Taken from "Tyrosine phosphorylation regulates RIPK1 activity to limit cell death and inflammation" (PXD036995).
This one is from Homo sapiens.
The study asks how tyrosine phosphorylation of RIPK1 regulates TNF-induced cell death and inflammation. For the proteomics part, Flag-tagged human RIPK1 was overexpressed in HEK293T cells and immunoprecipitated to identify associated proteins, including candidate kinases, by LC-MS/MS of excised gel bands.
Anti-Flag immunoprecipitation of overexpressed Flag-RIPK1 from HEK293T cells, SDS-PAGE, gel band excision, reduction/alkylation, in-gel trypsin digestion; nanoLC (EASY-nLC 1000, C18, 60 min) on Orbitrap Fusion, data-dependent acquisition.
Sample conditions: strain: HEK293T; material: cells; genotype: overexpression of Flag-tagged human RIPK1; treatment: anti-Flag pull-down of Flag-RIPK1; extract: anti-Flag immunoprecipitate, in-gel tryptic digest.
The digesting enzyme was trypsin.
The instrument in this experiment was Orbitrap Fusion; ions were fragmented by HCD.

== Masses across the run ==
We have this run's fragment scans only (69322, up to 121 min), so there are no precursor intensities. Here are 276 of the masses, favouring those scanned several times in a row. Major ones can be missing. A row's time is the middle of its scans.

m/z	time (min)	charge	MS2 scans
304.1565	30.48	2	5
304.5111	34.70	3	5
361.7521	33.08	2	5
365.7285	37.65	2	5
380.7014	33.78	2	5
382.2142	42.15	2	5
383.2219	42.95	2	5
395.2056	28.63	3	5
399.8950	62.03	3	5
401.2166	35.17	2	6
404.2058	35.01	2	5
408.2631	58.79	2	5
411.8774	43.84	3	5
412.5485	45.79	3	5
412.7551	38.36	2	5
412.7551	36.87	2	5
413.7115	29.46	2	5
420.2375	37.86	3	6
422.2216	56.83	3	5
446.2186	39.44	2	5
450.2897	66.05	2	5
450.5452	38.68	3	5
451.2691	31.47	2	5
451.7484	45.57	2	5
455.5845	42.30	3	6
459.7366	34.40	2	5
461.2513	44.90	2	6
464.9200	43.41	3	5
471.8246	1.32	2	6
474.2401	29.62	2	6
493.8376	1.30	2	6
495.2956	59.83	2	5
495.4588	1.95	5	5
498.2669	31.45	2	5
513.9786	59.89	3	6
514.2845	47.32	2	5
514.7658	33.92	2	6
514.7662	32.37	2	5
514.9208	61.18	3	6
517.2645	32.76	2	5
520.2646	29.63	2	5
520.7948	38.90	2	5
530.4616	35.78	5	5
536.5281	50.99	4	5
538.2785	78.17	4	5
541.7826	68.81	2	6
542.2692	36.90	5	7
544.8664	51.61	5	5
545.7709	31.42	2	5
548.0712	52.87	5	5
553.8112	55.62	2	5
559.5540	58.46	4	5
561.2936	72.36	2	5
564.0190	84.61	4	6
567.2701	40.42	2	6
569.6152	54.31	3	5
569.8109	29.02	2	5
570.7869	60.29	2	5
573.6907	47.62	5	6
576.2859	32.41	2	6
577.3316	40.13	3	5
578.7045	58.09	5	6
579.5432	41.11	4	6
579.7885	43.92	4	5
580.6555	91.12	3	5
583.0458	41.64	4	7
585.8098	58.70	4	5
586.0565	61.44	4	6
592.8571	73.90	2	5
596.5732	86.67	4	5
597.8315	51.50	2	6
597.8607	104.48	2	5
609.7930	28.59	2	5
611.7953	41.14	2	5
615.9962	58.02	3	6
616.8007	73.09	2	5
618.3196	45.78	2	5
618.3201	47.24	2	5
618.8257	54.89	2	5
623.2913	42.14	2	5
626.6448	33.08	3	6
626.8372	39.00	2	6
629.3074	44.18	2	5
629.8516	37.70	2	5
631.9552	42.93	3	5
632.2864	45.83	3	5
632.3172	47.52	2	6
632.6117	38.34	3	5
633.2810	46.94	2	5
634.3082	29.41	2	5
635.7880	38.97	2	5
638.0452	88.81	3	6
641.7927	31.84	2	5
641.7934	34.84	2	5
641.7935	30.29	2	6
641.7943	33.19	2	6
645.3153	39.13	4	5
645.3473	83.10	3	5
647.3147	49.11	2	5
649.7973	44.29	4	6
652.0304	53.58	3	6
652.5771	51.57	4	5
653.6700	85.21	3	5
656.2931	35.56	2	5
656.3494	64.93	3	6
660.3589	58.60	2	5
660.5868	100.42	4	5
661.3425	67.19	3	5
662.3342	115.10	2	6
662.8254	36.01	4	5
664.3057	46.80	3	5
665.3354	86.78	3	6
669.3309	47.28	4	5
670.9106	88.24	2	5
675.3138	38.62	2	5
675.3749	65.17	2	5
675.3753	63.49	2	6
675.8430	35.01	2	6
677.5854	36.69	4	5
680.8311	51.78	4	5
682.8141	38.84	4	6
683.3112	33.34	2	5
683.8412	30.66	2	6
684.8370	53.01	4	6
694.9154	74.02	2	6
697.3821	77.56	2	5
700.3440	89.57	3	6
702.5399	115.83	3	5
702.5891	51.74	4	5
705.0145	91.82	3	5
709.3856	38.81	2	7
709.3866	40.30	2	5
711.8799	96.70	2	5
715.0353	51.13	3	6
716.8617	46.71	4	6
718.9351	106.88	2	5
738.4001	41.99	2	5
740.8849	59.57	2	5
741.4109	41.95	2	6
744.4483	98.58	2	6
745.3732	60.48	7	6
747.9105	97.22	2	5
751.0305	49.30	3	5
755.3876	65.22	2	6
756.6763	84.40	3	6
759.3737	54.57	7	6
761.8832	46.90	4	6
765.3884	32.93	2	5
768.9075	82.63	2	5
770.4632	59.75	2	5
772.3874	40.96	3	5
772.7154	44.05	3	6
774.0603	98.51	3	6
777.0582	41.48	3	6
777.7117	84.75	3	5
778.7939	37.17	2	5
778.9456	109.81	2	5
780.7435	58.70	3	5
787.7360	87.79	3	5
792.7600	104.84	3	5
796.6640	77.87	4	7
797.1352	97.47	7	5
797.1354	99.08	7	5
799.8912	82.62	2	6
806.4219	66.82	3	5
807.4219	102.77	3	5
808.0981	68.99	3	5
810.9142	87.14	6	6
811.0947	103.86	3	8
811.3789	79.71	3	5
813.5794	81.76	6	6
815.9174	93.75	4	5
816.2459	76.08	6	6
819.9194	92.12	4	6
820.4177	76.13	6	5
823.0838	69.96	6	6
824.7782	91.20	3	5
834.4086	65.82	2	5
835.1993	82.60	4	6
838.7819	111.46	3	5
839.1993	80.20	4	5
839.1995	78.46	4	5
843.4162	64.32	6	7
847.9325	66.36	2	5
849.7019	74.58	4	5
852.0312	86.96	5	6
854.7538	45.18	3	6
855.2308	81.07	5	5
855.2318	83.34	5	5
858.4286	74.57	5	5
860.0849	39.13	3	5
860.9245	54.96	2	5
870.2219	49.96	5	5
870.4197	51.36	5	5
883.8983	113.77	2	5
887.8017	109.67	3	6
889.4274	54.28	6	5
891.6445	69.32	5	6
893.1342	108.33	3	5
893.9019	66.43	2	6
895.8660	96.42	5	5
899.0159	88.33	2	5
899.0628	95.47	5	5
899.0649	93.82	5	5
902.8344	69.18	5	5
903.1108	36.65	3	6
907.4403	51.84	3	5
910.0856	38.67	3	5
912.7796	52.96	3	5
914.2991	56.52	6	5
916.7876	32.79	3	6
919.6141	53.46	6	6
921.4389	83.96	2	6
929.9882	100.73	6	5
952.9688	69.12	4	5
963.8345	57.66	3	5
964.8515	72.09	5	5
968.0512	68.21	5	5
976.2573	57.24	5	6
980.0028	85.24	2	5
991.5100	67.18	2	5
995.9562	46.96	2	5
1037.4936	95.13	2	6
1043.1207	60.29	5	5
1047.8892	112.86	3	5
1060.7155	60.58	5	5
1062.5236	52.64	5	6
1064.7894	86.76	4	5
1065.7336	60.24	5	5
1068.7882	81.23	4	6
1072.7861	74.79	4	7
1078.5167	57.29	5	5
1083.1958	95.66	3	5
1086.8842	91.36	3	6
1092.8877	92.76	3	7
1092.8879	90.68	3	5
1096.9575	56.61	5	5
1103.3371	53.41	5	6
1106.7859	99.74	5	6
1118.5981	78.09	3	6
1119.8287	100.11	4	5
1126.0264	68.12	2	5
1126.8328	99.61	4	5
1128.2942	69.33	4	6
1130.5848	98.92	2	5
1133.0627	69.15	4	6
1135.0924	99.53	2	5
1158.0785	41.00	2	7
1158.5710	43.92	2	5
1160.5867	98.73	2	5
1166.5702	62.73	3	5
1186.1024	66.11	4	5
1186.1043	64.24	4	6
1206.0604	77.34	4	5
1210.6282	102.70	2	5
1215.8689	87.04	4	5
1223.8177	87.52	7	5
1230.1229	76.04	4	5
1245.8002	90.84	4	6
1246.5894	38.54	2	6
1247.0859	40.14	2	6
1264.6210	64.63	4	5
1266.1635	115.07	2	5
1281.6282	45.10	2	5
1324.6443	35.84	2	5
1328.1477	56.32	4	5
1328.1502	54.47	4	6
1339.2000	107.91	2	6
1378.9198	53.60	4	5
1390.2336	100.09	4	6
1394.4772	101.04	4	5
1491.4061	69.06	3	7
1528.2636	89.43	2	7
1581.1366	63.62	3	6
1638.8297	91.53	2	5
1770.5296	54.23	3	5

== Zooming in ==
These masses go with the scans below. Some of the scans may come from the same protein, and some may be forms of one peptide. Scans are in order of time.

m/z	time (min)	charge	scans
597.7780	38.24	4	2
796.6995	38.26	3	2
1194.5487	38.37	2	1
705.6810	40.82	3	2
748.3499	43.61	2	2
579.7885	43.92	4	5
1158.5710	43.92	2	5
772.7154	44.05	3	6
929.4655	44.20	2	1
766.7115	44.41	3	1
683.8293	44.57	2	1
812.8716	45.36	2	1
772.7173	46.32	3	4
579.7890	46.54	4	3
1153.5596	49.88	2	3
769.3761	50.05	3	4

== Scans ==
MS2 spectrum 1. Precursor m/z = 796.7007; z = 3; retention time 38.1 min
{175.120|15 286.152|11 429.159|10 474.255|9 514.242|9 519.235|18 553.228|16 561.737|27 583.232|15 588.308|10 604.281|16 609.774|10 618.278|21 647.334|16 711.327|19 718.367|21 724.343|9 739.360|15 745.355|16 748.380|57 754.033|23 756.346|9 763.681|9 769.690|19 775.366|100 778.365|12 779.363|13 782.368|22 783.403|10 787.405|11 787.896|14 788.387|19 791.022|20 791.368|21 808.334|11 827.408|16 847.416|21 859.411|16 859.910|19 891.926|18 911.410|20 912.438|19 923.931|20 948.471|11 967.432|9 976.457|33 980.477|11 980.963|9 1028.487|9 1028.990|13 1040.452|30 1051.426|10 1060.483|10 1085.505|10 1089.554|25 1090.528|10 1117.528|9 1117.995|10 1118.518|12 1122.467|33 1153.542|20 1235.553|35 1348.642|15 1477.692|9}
Ion assignments: [(175.120, "y1 +R"), (583.232, "y4 +M(ox)M(ox)N"), (711.327, "y5 +K"), (782.368, "y6 +A"), (911.410, "y7 +E"), (1040.452, "y8 +E"), (1153.542, "y9 +L"), (859.411, "y14++"), (923.931, "y15++ +E"), (980.477, "y16++ +I"), (1060.483, "y17++ +C(cam)"), (429.159, "b4"), (808.334, "b7 +IEH"), (1051.426, "b9 +NE"), (1122.467, "b10 +A"), (561.737, "b10++"), (1235.553, "b11 +L"), (618.278, "b11++"), (1348.642, "b12 +L"), (1477.692, "b13 +E"), (519.235, "y4-CH4SO"), (647.334, "y5-CH4SO"), (718.367, "y6-CH4SO"), (847.416, "y7-CH4SO"), (976.457, "y8-CH4SO"), (827.408, "y14-CH4SO++"), (891.926, "y15-CH4SO++"), (948.471, "y16-CH4SO++"), (1028.487, "y17-CH4SO++"), (553.228, "b10-NH3++"), (609.774, "b11-NH3++"), (775.366, "parent-CH4SO+++"), (791.022, "parent-NH3+++"), (859.910, "y14++ 13C"), (1028.990, "y17-CH4SO++ 13C")]
Candidate peptides: {"GPNC(cam)IEHNEALLEEAKM(ox)M(ox)NR": "99%"}

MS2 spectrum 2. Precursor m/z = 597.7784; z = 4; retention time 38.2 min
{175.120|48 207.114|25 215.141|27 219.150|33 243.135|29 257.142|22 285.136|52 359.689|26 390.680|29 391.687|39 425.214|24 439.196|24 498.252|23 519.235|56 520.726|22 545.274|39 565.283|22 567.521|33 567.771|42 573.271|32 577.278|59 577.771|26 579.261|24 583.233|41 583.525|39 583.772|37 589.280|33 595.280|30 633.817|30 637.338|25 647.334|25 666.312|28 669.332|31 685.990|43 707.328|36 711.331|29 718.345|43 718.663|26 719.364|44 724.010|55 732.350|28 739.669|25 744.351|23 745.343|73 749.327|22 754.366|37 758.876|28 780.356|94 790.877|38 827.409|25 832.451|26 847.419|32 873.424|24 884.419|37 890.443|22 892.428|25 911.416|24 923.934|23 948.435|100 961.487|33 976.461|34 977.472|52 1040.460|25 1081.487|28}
Same neutral mass as scan 1, at another charge and at about the same time. Recurring here: scan 1's y1, y4, y5, y7, y8 and y15++.
Ion assignments: [(175.120, "y1 +R"), (583.233, "y4 +M(ox)M(ox)N"), (711.331, "y5 +K"), (391.687, "y6++ +A"), (911.416, "y7 +E"), (1040.460, "y8 +E"), (520.726, "y8++"), (577.278, "y9++ +L"), (633.817, "y10++ +L"), (669.332, "y11++ +A"), (790.877, "y13++ +NE"), (573.271, "y14+++ +H"), (923.934, "y15++ +E"), (707.328, "y17+++ +C(cam)I"), (745.343, "y18+++ +N"), (583.525, "y19++++ +P"), (519.235, "y4-CH4SO"), (647.334, "y5-CH4SO"), (359.689, "y6-CH4SO++"), (847.419, "y7-CH4SO"), (976.461, "y8-CH4SO"), (545.274, "y9-CH4SO++"), (637.338, "y11-CH4SO++"), (758.876, "y13-CH4SO++"), (666.312, "b12-NH3++"), (583.772, "y19++++ 13C")]
Candidate peptides: {"GPNC(cam)IEHNEALLEEAKM(ox)M(ox)NR": "99%"}

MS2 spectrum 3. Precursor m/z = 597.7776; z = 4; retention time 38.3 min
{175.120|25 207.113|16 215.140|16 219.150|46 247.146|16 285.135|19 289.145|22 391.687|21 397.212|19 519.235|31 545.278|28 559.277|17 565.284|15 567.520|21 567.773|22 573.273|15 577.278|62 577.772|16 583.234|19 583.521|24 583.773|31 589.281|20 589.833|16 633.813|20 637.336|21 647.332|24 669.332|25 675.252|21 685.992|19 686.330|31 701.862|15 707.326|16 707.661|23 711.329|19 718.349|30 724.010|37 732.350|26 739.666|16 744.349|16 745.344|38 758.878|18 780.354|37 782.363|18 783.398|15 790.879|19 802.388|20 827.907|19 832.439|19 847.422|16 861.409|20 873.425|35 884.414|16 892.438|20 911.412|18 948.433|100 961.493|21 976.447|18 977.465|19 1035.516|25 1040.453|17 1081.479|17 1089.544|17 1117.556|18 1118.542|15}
The same neutral mass as scan 1, at another charge and at about the same time. Shared peaks include scan 1's y1, y4, y5, y6, y7 and y8.
Ion assignments: [(175.120, "y1 +R"), (583.234, "y4 +M(ox)M(ox)N"), (711.329, "y5 +K"), (782.363, "y6 +A"), (391.687, "y6++"), (911.412, "y7 +E"), (1040.453, "y8 +E"), (577.278, "y9++ +L"), (633.813, "y10++ +L"), (669.332, "y11++ +A"), (790.879, "y13++ +NE"), (573.273, "y14+++ +H"), (707.326, "y17+++ +C(cam)IE"), (745.344, "y18+++ +N"), (583.521, "y19++++ +P"), (519.235, "y4-CH4SO"), (647.332, "y5-CH4SO"), (1089.544, "y9-CH4SO"), (637.336, "y11-CH4SO++"), (758.878, "y13-CH4SO++"), (583.773, "y19++++ 13C"), (707.661, "y17+++ 13C")]
Candidate peptides: {"GPNC(cam)IEHNEALLEEAKM(ox)M(ox)NR": "99%"}

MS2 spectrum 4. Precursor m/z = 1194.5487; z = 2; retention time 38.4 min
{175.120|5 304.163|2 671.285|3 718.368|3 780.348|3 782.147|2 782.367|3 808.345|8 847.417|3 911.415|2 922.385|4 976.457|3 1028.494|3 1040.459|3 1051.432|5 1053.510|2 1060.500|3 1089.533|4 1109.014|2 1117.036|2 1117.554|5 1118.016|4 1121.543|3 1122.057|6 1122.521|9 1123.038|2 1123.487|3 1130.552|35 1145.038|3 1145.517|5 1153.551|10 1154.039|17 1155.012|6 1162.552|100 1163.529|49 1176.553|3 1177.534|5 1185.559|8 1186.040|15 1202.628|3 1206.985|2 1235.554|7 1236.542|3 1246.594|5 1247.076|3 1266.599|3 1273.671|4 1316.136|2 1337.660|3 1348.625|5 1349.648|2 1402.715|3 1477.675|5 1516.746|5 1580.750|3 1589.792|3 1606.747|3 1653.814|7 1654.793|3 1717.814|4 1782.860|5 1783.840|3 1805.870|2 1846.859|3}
Same neutral mass as scan 3, at another charge and at about the same time. Recurring here: scan 3's y1, y6, y7 and y8.
Ion assignments: [(175.120, "y1 +R"), (782.367, "y6"), (911.415, "y7 +E"), (1040.459, "y8 +E"), (1153.551, "y9 +L"), (1266.599, "y10 +L"), (1337.660, "y11 +A"), (1580.750, "y13 +NE"), (1717.814, "y14 +H"), (1846.859, "y15 +E"), (1060.500, "y17++ +C(cam)I"), (671.285, "b6"), (808.345, "b7 +H"), (922.385, "b8 +N"), (1051.432, "b9 +E"), (1235.554, "b11 +AL"), (1348.625, "b12 +L"), (1477.675, "b13 +E"), (1606.747, "b14 +E"), (1805.870, "b16 +AK"), (718.368, "y6-CH4SO"), (847.417, "y7-CH4SO"), (976.457, "y8-CH4SO"), (1202.628, "y10-CH4SO"), (1273.671, "y11-CH4SO"), (1402.715, "y12-CH4SO"), (1516.746, "y13-CH4SO"), (1653.814, "y14-CH4SO"), (1782.860, "y15-CH4SO"), (1028.494, "y17-CH4SO++"), (1109.014, "y18-NH3++"), (780.348, "a7"), (1162.552, "parent-CH4SO++"), (1185.559, "parent-H2O++"), (1186.040, "parent-NH3++")]
Candidate peptides: {"GPNC(cam)IEHNEALLEEAKM(ox)M(ox)NR": "98%"}

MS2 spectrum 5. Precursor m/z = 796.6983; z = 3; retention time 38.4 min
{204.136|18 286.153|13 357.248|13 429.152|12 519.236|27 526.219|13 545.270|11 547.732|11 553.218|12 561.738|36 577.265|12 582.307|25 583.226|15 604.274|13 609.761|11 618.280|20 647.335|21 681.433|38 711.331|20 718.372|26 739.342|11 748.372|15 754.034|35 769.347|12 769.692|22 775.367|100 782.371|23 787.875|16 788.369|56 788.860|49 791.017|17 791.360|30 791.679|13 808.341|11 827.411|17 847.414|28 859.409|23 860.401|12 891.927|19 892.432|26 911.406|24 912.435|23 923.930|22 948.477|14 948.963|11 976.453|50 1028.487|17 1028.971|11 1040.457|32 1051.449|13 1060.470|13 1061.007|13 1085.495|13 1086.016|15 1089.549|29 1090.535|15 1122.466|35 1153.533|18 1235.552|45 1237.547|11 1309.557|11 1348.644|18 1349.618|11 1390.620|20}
The same precursor as scan 1 and at about the same time. The peaks in common include that scan's y5, y6, y7, y8, y9, y14++, y15++ and y17++.
Ion assignments: [(583.226, "y4"), (711.331, "y5 +K"), (782.371, "y6 +A"), (911.406, "y7 +E"), (1040.457, "y8 +E"), (1153.533, "y9 +L"), (577.265, "y9++"), (859.409, "y14++"), (923.930, "y15++ +E"), (1060.470, "y17++ +C(cam)I"), (429.152, "b4"), (808.341, "b7 +IEH"), (526.219, "b9++ +NE"), (1122.466, "b10 +A"), (561.738, "b10++"), (1235.552, "b11 +L"), (618.280, "b11++"), (1348.644, "b12 +L"), (739.342, "b13++ +E"), (519.236, "y4-CH4SO"), (647.335, "y5-CH4SO"), (718.372, "y6-CH4SO"), (847.414, "y7-CH4SO"), (976.453, "y8-CH4SO"), (545.270, "y9-CH4SO++"), (827.411, "y14-CH4SO++"), (891.927, "y15-CH4SO++"), (1028.487, "y17-CH4SO++"), (553.218, "b10-NH3++"), (609.761, "b11-NH3++"), (775.367, "parent-CH4SO+++"), (791.017, "parent-NH3+++"), (892.432, "y15-CH4SO++ 13C")]
Candidate peptides: {"GPNC(cam)IEHNEALLEEAKM(ox)M(ox)NR": "99%"}

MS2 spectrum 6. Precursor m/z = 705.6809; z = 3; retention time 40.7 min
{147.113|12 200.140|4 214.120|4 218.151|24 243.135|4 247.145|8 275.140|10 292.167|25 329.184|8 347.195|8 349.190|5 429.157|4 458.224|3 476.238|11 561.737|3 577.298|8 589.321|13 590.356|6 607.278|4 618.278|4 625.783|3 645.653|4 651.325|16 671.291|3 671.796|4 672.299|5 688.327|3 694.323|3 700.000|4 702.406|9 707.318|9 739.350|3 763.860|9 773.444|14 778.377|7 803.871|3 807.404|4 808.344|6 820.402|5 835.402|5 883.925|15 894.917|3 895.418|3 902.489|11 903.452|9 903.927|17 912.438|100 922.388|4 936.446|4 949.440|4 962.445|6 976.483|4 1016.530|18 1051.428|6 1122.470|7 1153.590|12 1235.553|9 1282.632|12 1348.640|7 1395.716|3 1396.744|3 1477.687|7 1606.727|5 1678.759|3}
Ion assignments: [(147.113, "y1 +K"), (218.151, "y2 +A"), (347.195, "y3 +E"), (476.238, "y4 +E"), (589.321, "y5 +L"), (702.406, "y6 +L"), (773.444, "y7 +A"), (902.489, "y8 +E"), (1016.530, "y9 +N"), (1153.590, "y10 +H"), (577.298, "y10++"), (1282.632, "y11 +E"), (1395.716, "y12 +I"), (778.377, "y13++ +C(cam)"), (835.402, "y14++ +N"), (883.925, "y15++ +P"), (912.438, "y16++ +G"), (976.483, "y17++ +K"), (651.325, "y17+++"), (292.167, "b2 +YK"), (349.190, "b3 +G"), (962.445, "b8"), (607.278, "b10++ +HN"), (671.796, "b11++ +E"), (707.318, "b12++ +A"), (763.860, "b13++ +L"), (820.402, "b14++ +L"), (949.440, "b16++ +EE"), (200.140, "y2-H2O"), (329.184, "y3-H2O"), (458.224, "y4-H2O"), (903.927, "y16-NH3++"), (275.140, "b2-NH3"), (700.000, "parent-NH3+++"), (243.135, "int. IE"), (429.157, "int. GPNC(cam)"), (672.299, "b11++ 13C")]
Candidate peptides: {"YKGPNC(cam)IEHNEALLEEAK": "99%"}

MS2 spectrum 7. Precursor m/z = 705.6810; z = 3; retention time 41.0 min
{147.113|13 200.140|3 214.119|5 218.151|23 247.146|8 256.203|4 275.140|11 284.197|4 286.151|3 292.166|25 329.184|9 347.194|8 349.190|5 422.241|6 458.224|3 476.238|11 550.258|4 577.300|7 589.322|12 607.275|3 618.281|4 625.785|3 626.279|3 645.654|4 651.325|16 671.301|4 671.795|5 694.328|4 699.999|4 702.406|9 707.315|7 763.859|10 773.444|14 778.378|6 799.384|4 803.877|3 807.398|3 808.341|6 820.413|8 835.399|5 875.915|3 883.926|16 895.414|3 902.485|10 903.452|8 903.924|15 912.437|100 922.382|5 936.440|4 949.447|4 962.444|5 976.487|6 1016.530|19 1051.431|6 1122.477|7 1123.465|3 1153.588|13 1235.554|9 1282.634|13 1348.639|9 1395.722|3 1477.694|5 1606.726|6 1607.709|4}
Same precursor as scan 6 and at about the same time. Shared peaks include scan 6's y11, y12, y13++, y14++, y15++, y16++, y17++ and y17+++.
Ion assignments: [(147.113, "y1 +K"), (218.151, "y2 +A"), (347.194, "y3 +E"), (476.238, "y4 +E"), (589.322, "y5 +L"), (702.406, "y6 +L"), (773.444, "y7 +A"), (902.485, "y8 +E"), (1016.530, "y9 +N"), (1153.588, "y10 +H"), (577.300, "y10++"), (1282.634, "y11 +E"), (1395.722, "y12 +I"), (778.378, "y13++ +C(cam)"), (835.399, "y14++ +N"), (883.926, "y15++ +P"), (912.437, "y16++ +G"), (976.487, "y17++ +K"), (651.325, "y17+++"), (292.166, "b2 +YK"), (349.190, "b3 +G"), (962.444, "b8"), (550.258, "b9++ +H"), (607.275, "b10++ +N"), (671.795, "b11++ +E"), (707.315, "b12++ +A"), (763.859, "b13++ +L"), (949.447, "b16++ +LEE"), (200.140, "y2-H2O"), (329.184, "y3-H2O"), (458.224, "y4-H2O"), (903.924, "y16-NH3++"), (275.140, "b2-NH3"), (875.915, "b15-H2O++"), (699.999, "parent-NH3+++")]
Candidate peptides: {"YKGPNC(cam)IEHNEALLEEAK": "99%"}

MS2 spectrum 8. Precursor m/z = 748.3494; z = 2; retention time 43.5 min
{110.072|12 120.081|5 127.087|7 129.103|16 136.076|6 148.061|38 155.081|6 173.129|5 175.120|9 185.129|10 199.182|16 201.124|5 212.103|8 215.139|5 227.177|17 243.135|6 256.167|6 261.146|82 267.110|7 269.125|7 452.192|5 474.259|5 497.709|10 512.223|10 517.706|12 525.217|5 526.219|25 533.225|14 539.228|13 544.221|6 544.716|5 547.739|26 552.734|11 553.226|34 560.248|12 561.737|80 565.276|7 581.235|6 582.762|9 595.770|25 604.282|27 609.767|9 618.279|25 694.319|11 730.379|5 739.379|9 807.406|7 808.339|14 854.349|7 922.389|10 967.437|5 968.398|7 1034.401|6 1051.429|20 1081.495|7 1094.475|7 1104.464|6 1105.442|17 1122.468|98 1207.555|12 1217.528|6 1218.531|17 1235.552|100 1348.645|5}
Relative to scan 5, the neutral mass is about 892.39 Da lighter. Shared peaks include that scan's b7, b9++, b10, b10++, b11, b11++ and b12. Moved by the same mass: scan 5's y9 to 261.146 (y2 here).
Ion assignments: [(148.061, "y1 +E"), (261.146, "y2 +L"), (155.081, "b2 +GP"), (269.125, "b3 +N"), (808.339, "b7"), (922.389, "b8 +N"), (1051.429, "b9 +E"), (526.219, "b9++"), (1122.468, "b10 +A"), (561.737, "b10++"), (1235.552, "b11 +L"), (618.279, "b11++"), (1348.645, "b12 +L"), (243.135, "y2-H2O"), (807.406, "y7-H2O"), (525.217, "b5-NH3"), (1034.401, "b9-NH3"), (517.706, "b9-NH3++"), (1104.464, "b10-H2O"), (1105.442, "b10-NH3"), (552.734, "b10-H2O++"), (553.226, "b10-NH3++"), (1218.531, "b11-NH3"), (609.767, "b11-NH3++"), (127.087, "a2"), (1094.475, "a10"), (1207.555, "a11"), (185.129, "int. AL"), (199.182, "int. LL-CO"), (212.103, "int. PN"), (227.177, "int. LL"), (267.110, "int. EH"), (452.192, "int. HNEA"), (110.072, "imm. H")]
Candidate peptides: {"GPNC(cam)IEHNEALLE": "99%"}

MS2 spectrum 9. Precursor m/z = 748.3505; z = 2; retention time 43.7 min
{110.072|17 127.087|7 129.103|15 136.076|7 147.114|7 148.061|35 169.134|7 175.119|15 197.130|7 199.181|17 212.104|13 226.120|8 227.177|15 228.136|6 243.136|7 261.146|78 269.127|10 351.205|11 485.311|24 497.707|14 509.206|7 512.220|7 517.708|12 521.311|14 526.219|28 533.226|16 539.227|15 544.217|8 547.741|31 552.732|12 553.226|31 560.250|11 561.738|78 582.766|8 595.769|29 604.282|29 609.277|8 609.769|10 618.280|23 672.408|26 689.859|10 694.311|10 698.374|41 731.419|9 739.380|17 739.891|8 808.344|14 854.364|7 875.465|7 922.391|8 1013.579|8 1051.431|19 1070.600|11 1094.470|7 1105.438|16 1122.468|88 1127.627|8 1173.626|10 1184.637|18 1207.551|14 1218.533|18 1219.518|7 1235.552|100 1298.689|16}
Same precursor as scan 8 and at about the same time. Recurring here: scan 8's b9, b9++, b10, b10++, b11, b11++, y1 and y2.
Ion assignments: [(148.061, "y1 +E"), (261.146, "y2 +L"), (269.127, "b3 +GPN"), (808.344, "b7"), (922.391, "b8 +N"), (1051.431, "b9 +E"), (526.219, "b9++"), (1122.468, "b10 +A"), (561.738, "b10++"), (1235.552, "b11 +L"), (618.280, "b11++"), (243.136, "y2-H2O"), (517.708, "b9-NH3++"), (1105.438, "b10-NH3"), (552.732, "b10-H2O++"), (553.226, "b10-NH3++"), (1218.533, "b11-NH3"), (609.277, "b11-H2O++"), (609.769, "b11-NH3++"), (127.087, "a2"), (1094.470, "a10"), (1207.551, "a11"), (199.181, "int. LL-CO"), (212.104, "int. PN"), (227.177, "int. LL"), (110.072, "imm. H")]
Candidate peptides: {"GPNC(cam)IEHNEALLE": "99%"}

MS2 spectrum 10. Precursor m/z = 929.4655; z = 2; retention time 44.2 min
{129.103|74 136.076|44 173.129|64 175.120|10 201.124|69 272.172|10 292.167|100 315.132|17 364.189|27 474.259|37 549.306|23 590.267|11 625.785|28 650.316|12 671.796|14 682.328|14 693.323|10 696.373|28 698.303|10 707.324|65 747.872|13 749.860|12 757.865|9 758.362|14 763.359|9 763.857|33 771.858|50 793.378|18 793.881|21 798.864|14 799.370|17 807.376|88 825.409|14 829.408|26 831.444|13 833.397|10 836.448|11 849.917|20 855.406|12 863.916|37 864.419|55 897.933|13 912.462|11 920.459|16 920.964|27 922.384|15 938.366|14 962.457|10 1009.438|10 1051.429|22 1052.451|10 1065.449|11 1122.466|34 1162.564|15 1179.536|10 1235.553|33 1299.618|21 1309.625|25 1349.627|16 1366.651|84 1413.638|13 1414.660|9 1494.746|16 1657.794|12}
Ion assignments: [(696.373, "y6"), (825.409, "y7 +E"), (1309.625, "y11"), (1366.651, "y12 +G"), (1494.746, "y13 +K"), (747.872, "y13++"), (1657.794, "y14 +Y"), (829.408, "y14++"), (201.124, "b2 +TV"), (364.189, "b3 +Y"), (549.306, "b5 +KG"), (1162.564, "b10"), (1299.618, "b11 +H"), (650.316, "b11++"), (771.858, "b13++ +NE"), (807.376, "b14++ +A"), (863.916, "b15++ +L"), (1349.627, "y12-NH3"), (798.864, "b14-NH3++"), (855.406, "b15-NH3++"), (173.129, "a2"), (920.459, "parent-H2O++"), (920.964, "parent-NH3++"), (292.167, "int. YK"), (315.132, "int. NEA"), (136.076, "imm. Y"), (799.370, "b14-NH3++ 13C"), (864.419, "b15++ 13C")]
Candidate peptides: {"TVYKGPNC(cam)IEHNEALL": "99%"}

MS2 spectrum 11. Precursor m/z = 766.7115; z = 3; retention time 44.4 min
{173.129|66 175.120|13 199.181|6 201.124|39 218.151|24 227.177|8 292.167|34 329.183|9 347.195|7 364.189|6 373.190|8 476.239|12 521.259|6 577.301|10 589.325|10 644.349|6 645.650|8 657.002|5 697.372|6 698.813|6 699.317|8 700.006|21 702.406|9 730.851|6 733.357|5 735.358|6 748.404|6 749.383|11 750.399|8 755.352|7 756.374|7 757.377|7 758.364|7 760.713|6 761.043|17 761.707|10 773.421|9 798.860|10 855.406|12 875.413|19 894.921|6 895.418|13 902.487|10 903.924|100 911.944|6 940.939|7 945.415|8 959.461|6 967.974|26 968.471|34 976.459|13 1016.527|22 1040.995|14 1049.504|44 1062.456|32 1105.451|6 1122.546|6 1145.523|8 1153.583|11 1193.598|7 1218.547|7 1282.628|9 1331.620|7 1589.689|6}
Relative to scan 7, the neutral mass is about 183.09 Da heavier. The peaks in common include scan 7's y4, y5, y6, y8, y9, y10, y10++ and y11. Shifted by that mass, divided by the ion's charge: that scan's b8 to 1145.523 (b10 here), b10++ to 698.813 (b12++ here), b12++ to 798.860 (b14++ here), b13++ to 855.406 (b15++ here), b16++ to 1040.995 (b18++ here).
Ion assignments: [(218.151, "y2 +AK"), (347.195, "y3 +E"), (476.239, "y4 +E"), (589.325, "y5 +L"), (702.406, "y6 +L"), (902.487, "y8 +EA"), (1016.527, "y9 +N"), (1153.583, "y10 +H"), (577.301, "y10++"), (1282.628, "y11 +E"), (875.413, "y15++"), (903.924, "y16++ +G"), (967.974, "y17++ +K"), (645.650, "y17+++"), (1049.504, "y18++ +Y"), (700.006, "y18+++"), (201.124, "b2 +TV"), (364.189, "b3 +Y"), (1145.523, "b10"), (698.813, "b12++ +HN"), (798.860, "b14++ +EA"), (855.406, "b15++ +L"), (911.944, "b16++ +L"), (976.459, "b17++ +E"), (1040.995, "b18++ +E"), (329.183, "y3-H2O"), (894.921, "y16-H2O++"), (895.418, "y16-NH3++"), (959.461, "y17-NH3++"), (173.129, "a2"), (760.713, "parent-H2O+++"), (761.043, "parent-NH3+++"), (199.181, "int. LL-CO"), (227.177, "int. LL"), (292.167, "int. YK"), (699.317, "b12++ 13C"), (968.471, "y17++ 13C")]
Candidate peptides: {"TVYKGPN(-nh3)C(cam)IEHNEALLEEAK": "70%", "something else": "30%"}

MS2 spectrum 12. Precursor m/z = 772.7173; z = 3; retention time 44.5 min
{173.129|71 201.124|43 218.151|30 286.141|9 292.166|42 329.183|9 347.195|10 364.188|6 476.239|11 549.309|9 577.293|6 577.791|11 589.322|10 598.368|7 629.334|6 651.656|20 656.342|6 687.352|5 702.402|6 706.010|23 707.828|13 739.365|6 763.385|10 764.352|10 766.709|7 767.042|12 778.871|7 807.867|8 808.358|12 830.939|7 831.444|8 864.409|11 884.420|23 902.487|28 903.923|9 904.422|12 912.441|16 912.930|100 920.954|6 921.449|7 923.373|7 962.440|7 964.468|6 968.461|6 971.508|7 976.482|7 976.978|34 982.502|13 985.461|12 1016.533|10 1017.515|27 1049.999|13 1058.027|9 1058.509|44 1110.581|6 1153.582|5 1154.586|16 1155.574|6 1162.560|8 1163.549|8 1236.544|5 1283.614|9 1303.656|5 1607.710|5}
Compared with scan 7, the neutral mass is about 201.11 Da heavier. The peaks in common include that scan's y2, y3, y4, y5, y6 and y8. Moved by the same mass, divided by the ion's charge: that scan's b10++ to 707.828 (b12++ here), b12++ to 807.867 (b14++ here), b13++ to 864.409 (b15++ here), b16++ to 1049.999 (b18++ here).
Ion assignments: [(218.151, "y2 +AK"), (347.195, "y3 +E"), (476.239, "y4 +E"), (589.322, "y5 +L"), (702.402, "y6 +L"), (902.487, "y8 +EA"), (1017.515, "y9 +N(deam)"), (577.791, "y10++ +H"), (1283.614, "y11 +E"), (778.871, "y13++ +C(cam)I"), (884.420, "y15++ +PN"), (912.930, "y16++ +G"), (976.978, "y17++ +K"), (651.656, "y17+++"), (1058.509, "y18++ +Y"), (706.010, "y18+++"), (201.124, "b2 +TV"), (364.188, "b3 +Y"), (549.309, "b5 +KG"), (1162.560, "b10"), (707.828, "b12++ +HN(deam)"), (807.867, "b14++ +EA"), (864.409, "b15++ +L"), (920.954, "b16++ +L"), (1049.999, "b18++ +EE"), (329.183, "y3-H2O"), (903.923, "y16-H2O++"), (904.422, "y16-NH3++"), (968.461, "y17-NH3++"), (629.334, "b6-NH3"), (912.441, "b16-NH3++"), (173.129, "a2"), (766.709, "parent-H2O+++"), (767.042, "parent-NH3+++"), (292.166, "int. YK"), (921.449, "b16++ 13C")]
Candidate peptides: {"TVYKGPNC(cam)IEHN(deam)EALLEEAK": "98%"}

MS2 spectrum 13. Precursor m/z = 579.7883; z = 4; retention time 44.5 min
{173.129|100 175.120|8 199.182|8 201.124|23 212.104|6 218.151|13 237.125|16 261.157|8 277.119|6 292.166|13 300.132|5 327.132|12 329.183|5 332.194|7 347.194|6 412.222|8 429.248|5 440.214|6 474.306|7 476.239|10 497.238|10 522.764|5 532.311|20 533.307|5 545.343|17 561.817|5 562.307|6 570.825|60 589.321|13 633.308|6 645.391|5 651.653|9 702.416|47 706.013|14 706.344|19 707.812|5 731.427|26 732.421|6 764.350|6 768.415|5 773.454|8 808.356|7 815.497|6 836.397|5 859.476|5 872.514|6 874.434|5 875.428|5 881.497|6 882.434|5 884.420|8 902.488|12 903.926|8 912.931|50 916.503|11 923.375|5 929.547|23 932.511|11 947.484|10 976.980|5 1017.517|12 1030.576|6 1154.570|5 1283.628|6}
The same neutral mass as scan 12, in a different charge state and at about the same time. The peaks in common include that scan's y8, y9, y11, y15++, y16++, y17++, y17+++ and y18+++.
Ion assignments: [(218.151, "y2 +AK"), (347.194, "y3 +E"), (476.239, "y4 +E"), (589.321, "y5 +L"), (702.416, "y6 +L"), (773.454, "y7 +A"), (902.488, "y8 +E"), (1017.517, "y9 +N(deam)"), (1154.570, "y10 +H"), (1283.628, "y11 +E"), (884.420, "y15++"), (912.931, "y16++ +G"), (976.980, "y17++ +K"), (651.653, "y17+++"), (706.013, "y18+++ +Y"), (201.124, "b2 +TV"), (329.183, "y3-H2O"), (633.308, "y11-H2O++"), (903.926, "y16-H2O++"), (173.129, "a2"), (212.104, "int. PN"), (292.166, "int. YK"), (706.344, "y18+++ 13C")]
Candidate peptides: {"TVYKGPNC(cam)IEHN(deam)EALLEEAK": "98%"}

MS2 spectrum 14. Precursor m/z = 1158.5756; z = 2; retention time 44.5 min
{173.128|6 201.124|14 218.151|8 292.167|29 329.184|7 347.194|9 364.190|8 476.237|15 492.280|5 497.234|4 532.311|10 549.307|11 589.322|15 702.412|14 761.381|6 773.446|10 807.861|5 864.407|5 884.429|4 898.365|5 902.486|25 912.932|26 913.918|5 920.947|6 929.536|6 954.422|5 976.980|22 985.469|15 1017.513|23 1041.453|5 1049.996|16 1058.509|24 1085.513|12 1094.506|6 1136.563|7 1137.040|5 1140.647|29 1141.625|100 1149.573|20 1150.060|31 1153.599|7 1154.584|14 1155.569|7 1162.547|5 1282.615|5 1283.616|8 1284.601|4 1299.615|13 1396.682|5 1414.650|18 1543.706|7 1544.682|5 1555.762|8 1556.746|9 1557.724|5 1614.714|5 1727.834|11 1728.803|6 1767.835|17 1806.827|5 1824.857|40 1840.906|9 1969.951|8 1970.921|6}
Same neutral mass as scan 12, in a different charge state and at about the same time. The peaks in common include scan 12's y6, y8, y9, y11, y15++, y16++, y17++ and y18++.
Ion assignments: [(218.151, "y2 +AK"), (347.194, "y3 +E"), (476.237, "y4 +E"), (589.322, "y5 +L"), (702.412, "y6 +L"), (773.446, "y7 +A"), (902.486, "y8 +E"), (1017.513, "y9 +N(deam)"), (1154.584, "y10 +H"), (1283.616, "y11 +E"), (1396.682, "y12 +I"), (1556.746, "y13 +C(cam)"), (1767.835, "y15 +PN"), (884.429, "y15++"), (1824.857, "y16 +G"), (912.932, "y16++"), (976.980, "y17++ +K"), (1058.509, "y18++ +Y"), (201.124, "b2 +TV"), (364.190, "b3 +Y"), (492.280, "b4 +K"), (549.307, "b5 +G"), (1162.547, "b10"), (1299.615, "b11 +H"), (1414.650, "b12 +N(deam)"), (1543.706, "b13 +E"), (1614.714, "b14 +A"), (807.861, "b14++"), (1727.834, "b15 +L"), (864.407, "b15++"), (1840.906, "b16 +L"), (920.947, "b16++"), (1969.951, "b17 +E"), (985.469, "b17++"), (1049.996, "b18++ +E"), (1085.513, "b19++ +A"), (329.184, "y3-H2O"), (1136.563, "y10-H2O"), (1806.827, "y16-H2O"), (1282.615, "b11-NH3"), (173.128, "a2"), (1149.573, "parent-H2O++"), (1150.060, "parent-NH3++"), (292.167, "int. YK")]
Candidate peptides: {"TVYKGPNC(cam)IEHN(deam)EALLEEAK": "99%"}

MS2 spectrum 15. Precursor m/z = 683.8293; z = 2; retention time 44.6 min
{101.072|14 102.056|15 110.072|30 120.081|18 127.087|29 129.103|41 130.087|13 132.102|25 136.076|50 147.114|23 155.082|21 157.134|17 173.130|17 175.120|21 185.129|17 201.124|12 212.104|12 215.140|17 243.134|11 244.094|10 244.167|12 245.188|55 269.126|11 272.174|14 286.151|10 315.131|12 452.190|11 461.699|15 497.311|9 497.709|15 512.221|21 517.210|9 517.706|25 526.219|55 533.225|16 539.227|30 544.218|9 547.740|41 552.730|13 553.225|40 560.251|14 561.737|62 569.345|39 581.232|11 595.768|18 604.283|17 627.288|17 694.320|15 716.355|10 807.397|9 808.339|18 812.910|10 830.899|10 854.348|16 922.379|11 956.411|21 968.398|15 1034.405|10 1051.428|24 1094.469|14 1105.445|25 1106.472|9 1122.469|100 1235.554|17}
Relative to scan 8, the neutral mass is about 129.04 Da lighter. Recurring here: scan 8's b3, b7, b8, b9, b9++, b10, b10++ and b11. Shifted by that mass: that scan's y2 to 132.102 (y1 here).
Ion assignments: [(132.102, "y1 +L"), (245.188, "y2 +L"), (155.082, "b2 +GP"), (269.126, "b3 +N"), (808.339, "b7"), (922.379, "b8 +N"), (461.699, "b8++"), (1051.428, "b9 +E"), (526.219, "b9++"), (1122.469, "b10 +A"), (561.737, "b10++"), (1235.554, "b11 +L"), (807.397, "y7-H2O"), (1034.405, "b9-NH3"), (517.210, "b9-H2O++"), (517.706, "b9-NH3++"), (1105.445, "b10-NH3"), (552.730, "b10-H2O++"), (553.225, "b10-NH3++"), (127.087, "a2"), (1094.469, "a10"), (157.134, "int. AL-CO"), (185.129, "int. AL"), (212.104, "int. PN"), (215.140, "int. IE-CO"), (243.134, "int. IE"), (244.094, "int. NE"), (315.131, "int. NEA"), (452.190, "int. HNEA"), (102.056, "imm. E"), (110.072, "imm. H")]
Candidate peptides: {"GPNC(cam)IEHNEALL": "99%"}

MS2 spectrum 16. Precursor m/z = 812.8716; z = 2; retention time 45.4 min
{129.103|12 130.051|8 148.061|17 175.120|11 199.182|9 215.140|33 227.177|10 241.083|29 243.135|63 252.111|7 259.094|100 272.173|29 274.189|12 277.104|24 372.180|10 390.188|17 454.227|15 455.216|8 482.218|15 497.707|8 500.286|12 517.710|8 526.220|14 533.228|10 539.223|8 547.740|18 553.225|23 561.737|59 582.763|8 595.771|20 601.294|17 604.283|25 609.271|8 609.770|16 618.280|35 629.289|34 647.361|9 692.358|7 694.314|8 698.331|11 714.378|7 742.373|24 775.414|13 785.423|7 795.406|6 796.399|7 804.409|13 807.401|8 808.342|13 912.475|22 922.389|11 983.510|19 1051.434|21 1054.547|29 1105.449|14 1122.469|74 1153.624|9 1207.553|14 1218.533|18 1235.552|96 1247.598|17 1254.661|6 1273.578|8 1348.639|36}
Compared with scan 9, this peptide measures about 129.04 Da heavier. Recurring here: that scan's b8, b9, b9++, b10, b10++, b11, b11++ and y1. Moved by the same mass: scan 9's y2 to 390.188 (y3 here).
Ion assignments: [(148.061, "y1 +E"), (277.104, "y2 +E"), (390.188, "y3 +L"), (808.342, "b7"), (922.389, "b8 +N"), (1051.434, "b9 +E"), (526.220, "b9++"), (1122.469, "b10 +A"), (561.737, "b10++"), (1235.552, "b11 +L"), (618.280, "b11++"), (1348.639, "b12 +L"), (130.051, "y1-H2O"), (259.094, "y2-H2O"), (372.180, "y3-H2O"), (517.710, "b9-NH3++"), (1105.449, "b10-NH3"), (553.225, "b10-NH3++"), (1218.533, "b11-NH3"), (609.271, "b11-H2O++"), (609.770, "b11-NH3++"), (1207.553, "a11"), (199.182, "int. LL-CO"), (215.140, "int. IE-CO"), (227.177, "int. LL"), (243.135, "int. IE"), (252.111, "int. HN")]
Candidate peptides: {"GPNC(cam)IEHNEALLEE": "98%"}

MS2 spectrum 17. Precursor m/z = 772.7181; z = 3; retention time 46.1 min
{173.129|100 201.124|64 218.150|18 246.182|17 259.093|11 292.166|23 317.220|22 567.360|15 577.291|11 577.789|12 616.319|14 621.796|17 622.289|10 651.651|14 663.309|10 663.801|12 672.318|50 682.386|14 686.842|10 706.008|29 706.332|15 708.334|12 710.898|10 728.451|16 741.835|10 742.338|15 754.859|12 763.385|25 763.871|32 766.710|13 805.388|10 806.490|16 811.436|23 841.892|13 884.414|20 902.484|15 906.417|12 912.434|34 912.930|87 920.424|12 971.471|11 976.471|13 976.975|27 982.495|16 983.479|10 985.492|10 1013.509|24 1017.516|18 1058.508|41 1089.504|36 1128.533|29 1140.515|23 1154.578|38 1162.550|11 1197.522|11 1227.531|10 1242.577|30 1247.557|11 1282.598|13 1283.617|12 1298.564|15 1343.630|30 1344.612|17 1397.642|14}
Same precursor as scan 12, but 2 min later. Recurring here: scan 12's y10++, y11, y15++, y16++, y17++, y17+++, y18++ and y18+++.
Ion assignments: [(218.150, "y2 +AK"), (902.484, "y8"), (1017.516, "y9 +N(deam)"), (1154.578, "y10 +H"), (577.789, "y10++"), (1283.617, "y11 +E"), (884.414, "y15++"), (912.930, "y16++ +G"), (976.975, "y17++ +K"), (651.651, "y17+++"), (1058.508, "y18++ +Y"), (706.008, "y18+++"), (201.124, "b2 +TV"), (920.424, "b8"), (1162.550, "b10 +IE"), (1282.598, "b11-NH3"), (912.434, "b16-NH3++"), (976.471, "b17-H2O++"), (173.129, "a2"), (766.710, "parent-H2O+++"), (259.093, "int. EE"), (292.166, "int. YK")]
Candidate peptides: {"TVYKGPNC(cam)IEHN(deam)EALLEEAK": "99%"}

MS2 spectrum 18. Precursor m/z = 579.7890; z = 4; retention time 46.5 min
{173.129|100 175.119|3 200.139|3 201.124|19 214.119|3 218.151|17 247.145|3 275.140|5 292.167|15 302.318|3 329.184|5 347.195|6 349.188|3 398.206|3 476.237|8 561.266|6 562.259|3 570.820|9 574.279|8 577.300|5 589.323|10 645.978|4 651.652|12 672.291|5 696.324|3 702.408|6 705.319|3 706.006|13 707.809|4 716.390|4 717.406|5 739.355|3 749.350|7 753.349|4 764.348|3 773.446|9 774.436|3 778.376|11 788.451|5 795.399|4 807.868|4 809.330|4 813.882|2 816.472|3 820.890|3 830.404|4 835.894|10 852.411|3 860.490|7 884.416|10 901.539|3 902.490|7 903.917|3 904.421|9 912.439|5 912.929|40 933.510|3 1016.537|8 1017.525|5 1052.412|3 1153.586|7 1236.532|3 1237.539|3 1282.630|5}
The same precursor as scan 13, but 2 min later. A modification may sit on another residue here, which would move the fragments between the two sites. Shared peaks include scan 13's y5, y6, y7, y8, y15++, y16++, y17+++ and y18+++.
Ion assignments: [(218.151, "y2 +AK"), (347.195, "y3 +E"), (476.237, "y4 +E"), (589.323, "y5 +L"), (702.408, "y6 +L"), (773.446, "y7 +A"), (902.490, "y8 +E"), (1016.537, "y9 +N"), (1153.586, "y10 +H"), (577.300, "y10++"), (1282.630, "y11 +E"), (778.376, "y13++ +C(cam)I"), (835.894, "y14++ +N(deam)"), (884.416, "y15++ +P"), (912.929, "y16++ +G"), (651.652, "y17+++ +K"), (706.006, "y18+++ +Y"), (201.124, "b2 +TV"), (807.868, "b14++"), (200.139, "y2-H2O"), (329.184, "y3-H2O"), (903.917, "y16-H2O++"), (904.421, "y16-NH3++"), (912.439, "b16-NH3++"), (173.129, "a2"), (292.167, "int. YK"), (349.188, "int. YKG"), (398.206, "int. KGPN(deam)")]
Candidate peptides: {"TVYKGPN(deam)C(cam)IEHNEALLEEAK": "98%"}

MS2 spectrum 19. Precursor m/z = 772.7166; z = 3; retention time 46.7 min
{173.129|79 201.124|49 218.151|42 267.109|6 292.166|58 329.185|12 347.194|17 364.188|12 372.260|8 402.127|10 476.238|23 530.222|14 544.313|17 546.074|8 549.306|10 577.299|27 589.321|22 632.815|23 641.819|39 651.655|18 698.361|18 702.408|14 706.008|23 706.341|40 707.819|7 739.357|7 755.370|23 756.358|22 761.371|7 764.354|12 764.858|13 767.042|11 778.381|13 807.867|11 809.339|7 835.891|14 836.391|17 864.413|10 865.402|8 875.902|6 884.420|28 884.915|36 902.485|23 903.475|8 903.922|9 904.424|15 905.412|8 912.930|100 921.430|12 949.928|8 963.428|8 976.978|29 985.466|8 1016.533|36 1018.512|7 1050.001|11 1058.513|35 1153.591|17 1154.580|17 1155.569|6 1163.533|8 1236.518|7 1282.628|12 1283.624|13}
The same neutral mass as scan 18, in a different charge state and at about the same time. Recurring here: scan 18's y10++, y11, y13++, y14++, y15++, y16++, y17+++ and y18+++.
Ion assignments: [(218.151, "y2 +AK"), (347.194, "y3 +E"), (476.238, "y4 +E"), (589.321, "y5 +L"), (702.408, "y6 +L"), (902.485, "y8 +EA"), (1016.533, "y9 +N"), (1153.591, "y10 +H"), (577.299, "y10++"), (1282.628, "y11 +E"), (641.819, "y11++"), (698.361, "y12++ +I"), (778.381, "y13++ +C(cam)"), (835.891, "y14++ +N(deam)"), (884.420, "y15++ +P"), (912.930, "y16++ +G"), (976.978, "y17++ +K"), (651.655, "y17+++"), (1058.513, "y18++ +Y"), (706.008, "y18+++"), (201.124, "b2 +TV"), (364.188, "b3 +Y"), (549.306, "b5 +KG"), (921.430, "b8 +PN(deam)C(cam)"), (1163.533, "b10 +IE"), (707.819, "b12++ +HN"), (807.867, "b14++ +EA"), (864.413, "b15++ +L"), (985.466, "b17++ +LE"), (1050.001, "b18++ +E"), (329.185, "y3-H2O"), (632.815, "y11-H2O++"), (875.902, "y15-NH3++"), (903.922, "y16-H2O++"), (904.424, "y16-NH3++"), (173.129, "a2"), (767.042, "parent-NH3+++"), (267.109, "int. EH"), (292.166, "int. YK"), (706.341, "y18+++ 13C"), (836.391, "y14++ 13C"), (884.915, "y15++ 13C"), (1283.624, "y11 13C")]
Candidate peptides: {"TVYKGPN(deam)C(cam)IEHNEALLEEAK": "99%"}

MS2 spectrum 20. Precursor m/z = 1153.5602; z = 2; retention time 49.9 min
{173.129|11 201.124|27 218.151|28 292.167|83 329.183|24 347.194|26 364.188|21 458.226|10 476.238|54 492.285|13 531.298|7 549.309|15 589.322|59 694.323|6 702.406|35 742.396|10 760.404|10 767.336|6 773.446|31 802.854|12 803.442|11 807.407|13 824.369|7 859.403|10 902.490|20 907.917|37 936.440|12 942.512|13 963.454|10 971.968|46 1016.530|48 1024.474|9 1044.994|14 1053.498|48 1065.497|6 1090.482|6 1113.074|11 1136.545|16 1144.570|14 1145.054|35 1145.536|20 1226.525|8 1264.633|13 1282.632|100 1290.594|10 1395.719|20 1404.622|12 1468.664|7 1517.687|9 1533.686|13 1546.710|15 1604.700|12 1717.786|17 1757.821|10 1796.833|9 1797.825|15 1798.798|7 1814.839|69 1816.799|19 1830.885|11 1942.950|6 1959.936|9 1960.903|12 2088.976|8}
Relative to scan 13, the neutral mass is about 10.02 Da lighter. Shared peaks include that scan's b2, y2, y3, y4, y5, y6, y7 and y8. Shifted by that mass, divided by the ion's charge: scan 13's y16++ to 907.917, y17++ to 971.968.
Ion assignments: [(218.151, "y2 +AK"), (347.194, "y3 +E"), (476.238, "y4 +E"), (589.322, "y5 +L"), (702.406, "y6 +L"), (773.446, "y7 +A"), (902.490, "y8 +E"), (1016.530, "y9 +N"), (1282.632, "y11 +EH"), (1395.719, "y12 +I"), (1546.710, "y13 +C(triox)"), (1757.821, "y15 +PN"), (1814.839, "y16 +G"), (907.917, "y16++"), (1942.950, "y17 +K"), (971.968, "y17++"), (1053.498, "y18++ +Y"), (201.124, "b2 +TV"), (364.188, "b3 +Y"), (492.285, "b4 +K"), (549.309, "b5 +G"), (760.404, "b7 +PN"), (1024.474, "b9 +C(triox)I"), (1290.594, "b11 +EH"), (1404.622, "b12 +N"), (1533.686, "b13 +E"), (767.336, "b13++"), (1604.700, "b14 +A"), (802.854, "b14++"), (1717.786, "b15 +L"), (859.403, "b15++"), (1830.885, "b16 +L"), (1959.936, "b17 +E"), (2088.976, "b18 +E"), (1044.994, "b18++"), (329.183, "y3-H2O"), (458.226, "y4-H2O"), (1136.545, "y10-NH3"), (1264.633, "y11-H2O"), (1796.833, "y16-H2O"), (1797.825, "y16-NH3"), (963.454, "y17-NH3++"), (531.298, "b5-H2O"), (742.396, "b7-H2O"), (173.129, "a2"), (1144.570, "parent-H2O++"), (1145.054, "parent-NH3++"), (292.167, "int. YK")]
Candidate peptides: {"TVYKGPNC(triox)IEHNEALLEEAK": "90%"}

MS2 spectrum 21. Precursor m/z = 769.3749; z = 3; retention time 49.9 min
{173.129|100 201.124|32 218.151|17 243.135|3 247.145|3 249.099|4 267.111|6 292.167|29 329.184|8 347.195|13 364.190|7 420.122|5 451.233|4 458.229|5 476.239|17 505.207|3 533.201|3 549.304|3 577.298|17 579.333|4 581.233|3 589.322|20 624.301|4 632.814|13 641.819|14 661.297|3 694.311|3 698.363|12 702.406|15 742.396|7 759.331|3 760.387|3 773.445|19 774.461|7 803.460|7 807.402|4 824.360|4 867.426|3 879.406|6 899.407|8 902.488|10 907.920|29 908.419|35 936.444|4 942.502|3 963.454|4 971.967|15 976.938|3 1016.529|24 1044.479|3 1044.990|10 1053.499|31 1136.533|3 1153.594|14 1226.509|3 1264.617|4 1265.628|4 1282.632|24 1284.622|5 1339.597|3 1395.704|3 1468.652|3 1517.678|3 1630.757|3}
The same neutral mass as scan 20, at another charge and at about the same time. Shared peaks include scan 20's y6, y7, y8, y9, y11, y16++, y17++ and y18++.
Ion assignments: [(218.151, "y2 +AK"), (347.195, "y3 +E"), (476.239, "y4 +E"), (589.322, "y5 +L"), (702.406, "y6 +L"), (773.445, "y7 +A"), (902.488, "y8 +E"), (1016.529, "y9 +N"), (1153.594, "y10 +H"), (577.298, "y10++"), (1282.632, "y11 +E"), (641.819, "y11++"), (698.363, "y12++ +I"), (879.406, "y15++ +PNC(triox)"), (907.920, "y16++ +G"), (971.967, "y17++ +K"), (1053.499, "y18++ +Y"), (201.124, "b2 +TV"), (364.190, "b3 +Y"), (549.304, "b5 +KG"), (1044.990, "b18++"), (329.184, "y3-H2O"), (458.229, "y4-H2O"), (1264.617, "y11-H2O"), (632.814, "y11-H2O++"), (899.407, "y16-NH3++"), (963.454, "y17-NH3++"), (742.396, "b7-H2O"), (694.311, "b12-NH3++"), (173.129, "a2"), (243.135, "int. IE"), (249.099, "int. EH-H2O"), (267.111, "int. EH"), (292.167, "int. YK"), (420.122, "int. GPNC(triox)"), (908.419, "y16++ 13C"), (1265.628, "y11-H2O 13C")]
Candidate peptides: {"TVYKGPNC(triox)IEHNEALLEEAK": "85%", "something else": "15%"}

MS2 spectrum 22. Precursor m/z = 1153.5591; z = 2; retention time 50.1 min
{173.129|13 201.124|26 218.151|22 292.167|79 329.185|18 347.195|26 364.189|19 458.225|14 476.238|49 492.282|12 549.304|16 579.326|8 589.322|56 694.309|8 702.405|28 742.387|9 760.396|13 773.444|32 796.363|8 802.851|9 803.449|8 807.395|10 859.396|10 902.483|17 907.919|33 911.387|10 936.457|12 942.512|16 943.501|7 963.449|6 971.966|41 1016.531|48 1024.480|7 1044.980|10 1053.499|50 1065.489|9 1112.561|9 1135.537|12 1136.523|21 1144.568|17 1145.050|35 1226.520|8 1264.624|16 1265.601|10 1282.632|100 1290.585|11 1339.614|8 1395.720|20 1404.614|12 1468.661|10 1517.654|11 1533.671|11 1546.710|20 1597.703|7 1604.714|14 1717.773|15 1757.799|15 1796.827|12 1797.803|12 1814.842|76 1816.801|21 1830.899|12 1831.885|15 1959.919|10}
Same neutral mass as scan 21, at another charge and at about the same time. Recurring here: scan 21's y6, y7, y8, y9, y11, y16++, y17++ and y18++.
Ion assignments: [(218.151, "y2 +AK"), (347.195, "y3 +E"), (476.238, "y4 +E"), (589.322, "y5 +L"), (702.405, "y6 +L"), (773.444, "y7 +A"), (902.483, "y8 +E"), (1016.531, "y9 +N"), (1282.632, "y11 +EH"), (1395.720, "y12 +I"), (1546.710, "y13 +C(triox)"), (1757.799, "y15 +PN"), (1814.842, "y16 +G"), (907.919, "y16++"), (971.966, "y17++ +K"), (1053.499, "y18++ +Y"), (201.124, "b2 +TV"), (364.189, "b3 +Y"), (492.282, "b4 +K"), (549.304, "b5 +G"), (760.396, "b7 +PN"), (911.387, "b8 +C(triox)"), (1024.480, "b9 +I"), (1290.585, "b11 +EH"), (1404.614, "b12 +N"), (1533.671, "b13 +E"), (1604.714, "b14 +A"), (802.851, "b14++"), (1717.773, "b15 +L"), (859.396, "b15++"), (1830.899, "b16 +L"), (1959.919, "b17 +E"), (1044.980, "b18++ +E"), (329.185, "y3-H2O"), (458.225, "y4-H2O"), (1264.624, "y11-H2O"), (1265.601, "y11-NH3"), (1796.827, "y16-H2O"), (1797.803, "y16-NH3"), (963.449, "y17-NH3++"), (742.387, "b7-H2O"), (694.309, "b12-NH3++"), (173.129, "a2"), (1145.050, "parent-NH3++"), (292.167, "int. YK")]
Candidate peptides: {"TVYKGPNC(triox)IEHNEALLEEAK": "90%"}

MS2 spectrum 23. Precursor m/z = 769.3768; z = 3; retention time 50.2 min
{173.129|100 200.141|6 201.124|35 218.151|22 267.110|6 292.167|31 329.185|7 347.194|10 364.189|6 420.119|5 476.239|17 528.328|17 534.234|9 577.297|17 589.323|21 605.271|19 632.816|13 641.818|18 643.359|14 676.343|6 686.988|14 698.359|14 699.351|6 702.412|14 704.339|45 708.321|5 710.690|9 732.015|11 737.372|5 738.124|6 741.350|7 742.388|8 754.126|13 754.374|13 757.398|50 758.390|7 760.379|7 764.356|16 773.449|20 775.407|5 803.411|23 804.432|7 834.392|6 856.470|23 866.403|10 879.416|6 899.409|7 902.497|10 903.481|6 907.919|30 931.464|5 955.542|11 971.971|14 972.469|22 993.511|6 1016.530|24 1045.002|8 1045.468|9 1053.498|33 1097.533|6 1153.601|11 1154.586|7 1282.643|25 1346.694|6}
Same neutral mass as scan 20, in a different charge state and at about the same time. The peaks in common include that scan's y6, y7, y8, y9, y11, y16++, y17++ and y18++.
Ion assignments: [(218.151, "y2 +AK"), (347.194, "y3 +E"), (476.239, "y4 +E"), (589.323, "y5 +L"), (702.412, "y6 +L"), (773.449, "y7 +A"), (902.497, "y8 +E"), (1016.530, "y9 +N"), (1153.601, "y10 +H"), (577.297, "y10++"), (1282.643, "y11 +E"), (641.818, "y11++"), (698.359, "y12++ +I"), (879.416, "y15++ +PNC(triox)"), (907.919, "y16++ +G"), (971.971, "y17++ +K"), (1053.498, "y18++ +Y"), (201.124, "b2 +TV"), (364.189, "b3 +Y"), (1045.002, "b18++"), (200.141, "y2-H2O"), (329.185, "y3-H2O"), (632.816, "y11-H2O++"), (899.409, "y16-NH3++"), (742.388, "b7-H2O"), (173.129, "a2"), (267.110, "int. EH"), (292.167, "int. YK"), (420.119, "int. GPNC(triox)"), (972.469, "y17++ 13C")]
Candidate peptides: {"TVYKGPNC(triox)IEHNEALLEEAK": "85%", "something else": "15%"}

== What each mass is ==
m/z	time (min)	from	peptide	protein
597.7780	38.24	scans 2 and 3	GPNC(cam)IEHNEALLEEAKM(ox)M(ox)NR	RIPK1
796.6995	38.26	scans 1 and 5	GPNC(cam)IEHNEALLEEAKM(ox)M(ox)NR	RIPK1
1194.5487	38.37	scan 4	GPNC(cam)IEHNEALLEEAKM(ox)M(ox)NR	RIPK1
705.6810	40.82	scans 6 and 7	YKGPNC(cam)IEHNEALLEEAK	RIPK1
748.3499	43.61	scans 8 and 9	GPNC(cam)IEHNEALLE	RIPK1
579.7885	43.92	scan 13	TVYKGPNC(cam)IEHN(deam)EALLEEAK	RIPK1
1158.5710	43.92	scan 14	TVYKGPNC(cam)IEHN(deam)EALLEEAK	RIPK1
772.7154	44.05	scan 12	TVYKGPNC(cam)IEHN(deam)EALLEEAK	RIPK1
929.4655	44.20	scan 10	TVYKGPNC(cam)IEHNEALL	RIPK1
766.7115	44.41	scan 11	TVYKGPN(-nh3)C(cam)IEHNEALLEEAK (uncertain)	RIPK1, if the peptide is right
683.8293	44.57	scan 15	GPNC(cam)IEHNEALL	RIPK1
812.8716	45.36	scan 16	GPNC(cam)IEHNEALLEE	RIPK1
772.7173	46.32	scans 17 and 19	TVYKGPN(deam)C(cam)IEHNEALLEEAK	RIPK1
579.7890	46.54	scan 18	TVYKGPN(deam)C(cam)IEHNEALLEEAK	RIPK1
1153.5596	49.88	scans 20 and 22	TVYKGPNC(triox)IEHNEALLEEAK	RIPK1
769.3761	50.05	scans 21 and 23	TVYKGPNC(triox)IEHNEALLEEAK	RIPK1

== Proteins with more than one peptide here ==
- Scans 1, 2, 3, 4, 5, 6, 7, 8, 9, 10, 12, 13, 14, 15, 16, 17, 18, 19, 20, 21, 22 and 23: 7 peptides of Receptor-interacting serine/threonine-protein kinase 1 (RIPK1, Q13546). These scans cover residues 46-69 of its 671 residues. Scan 11 may belong here too.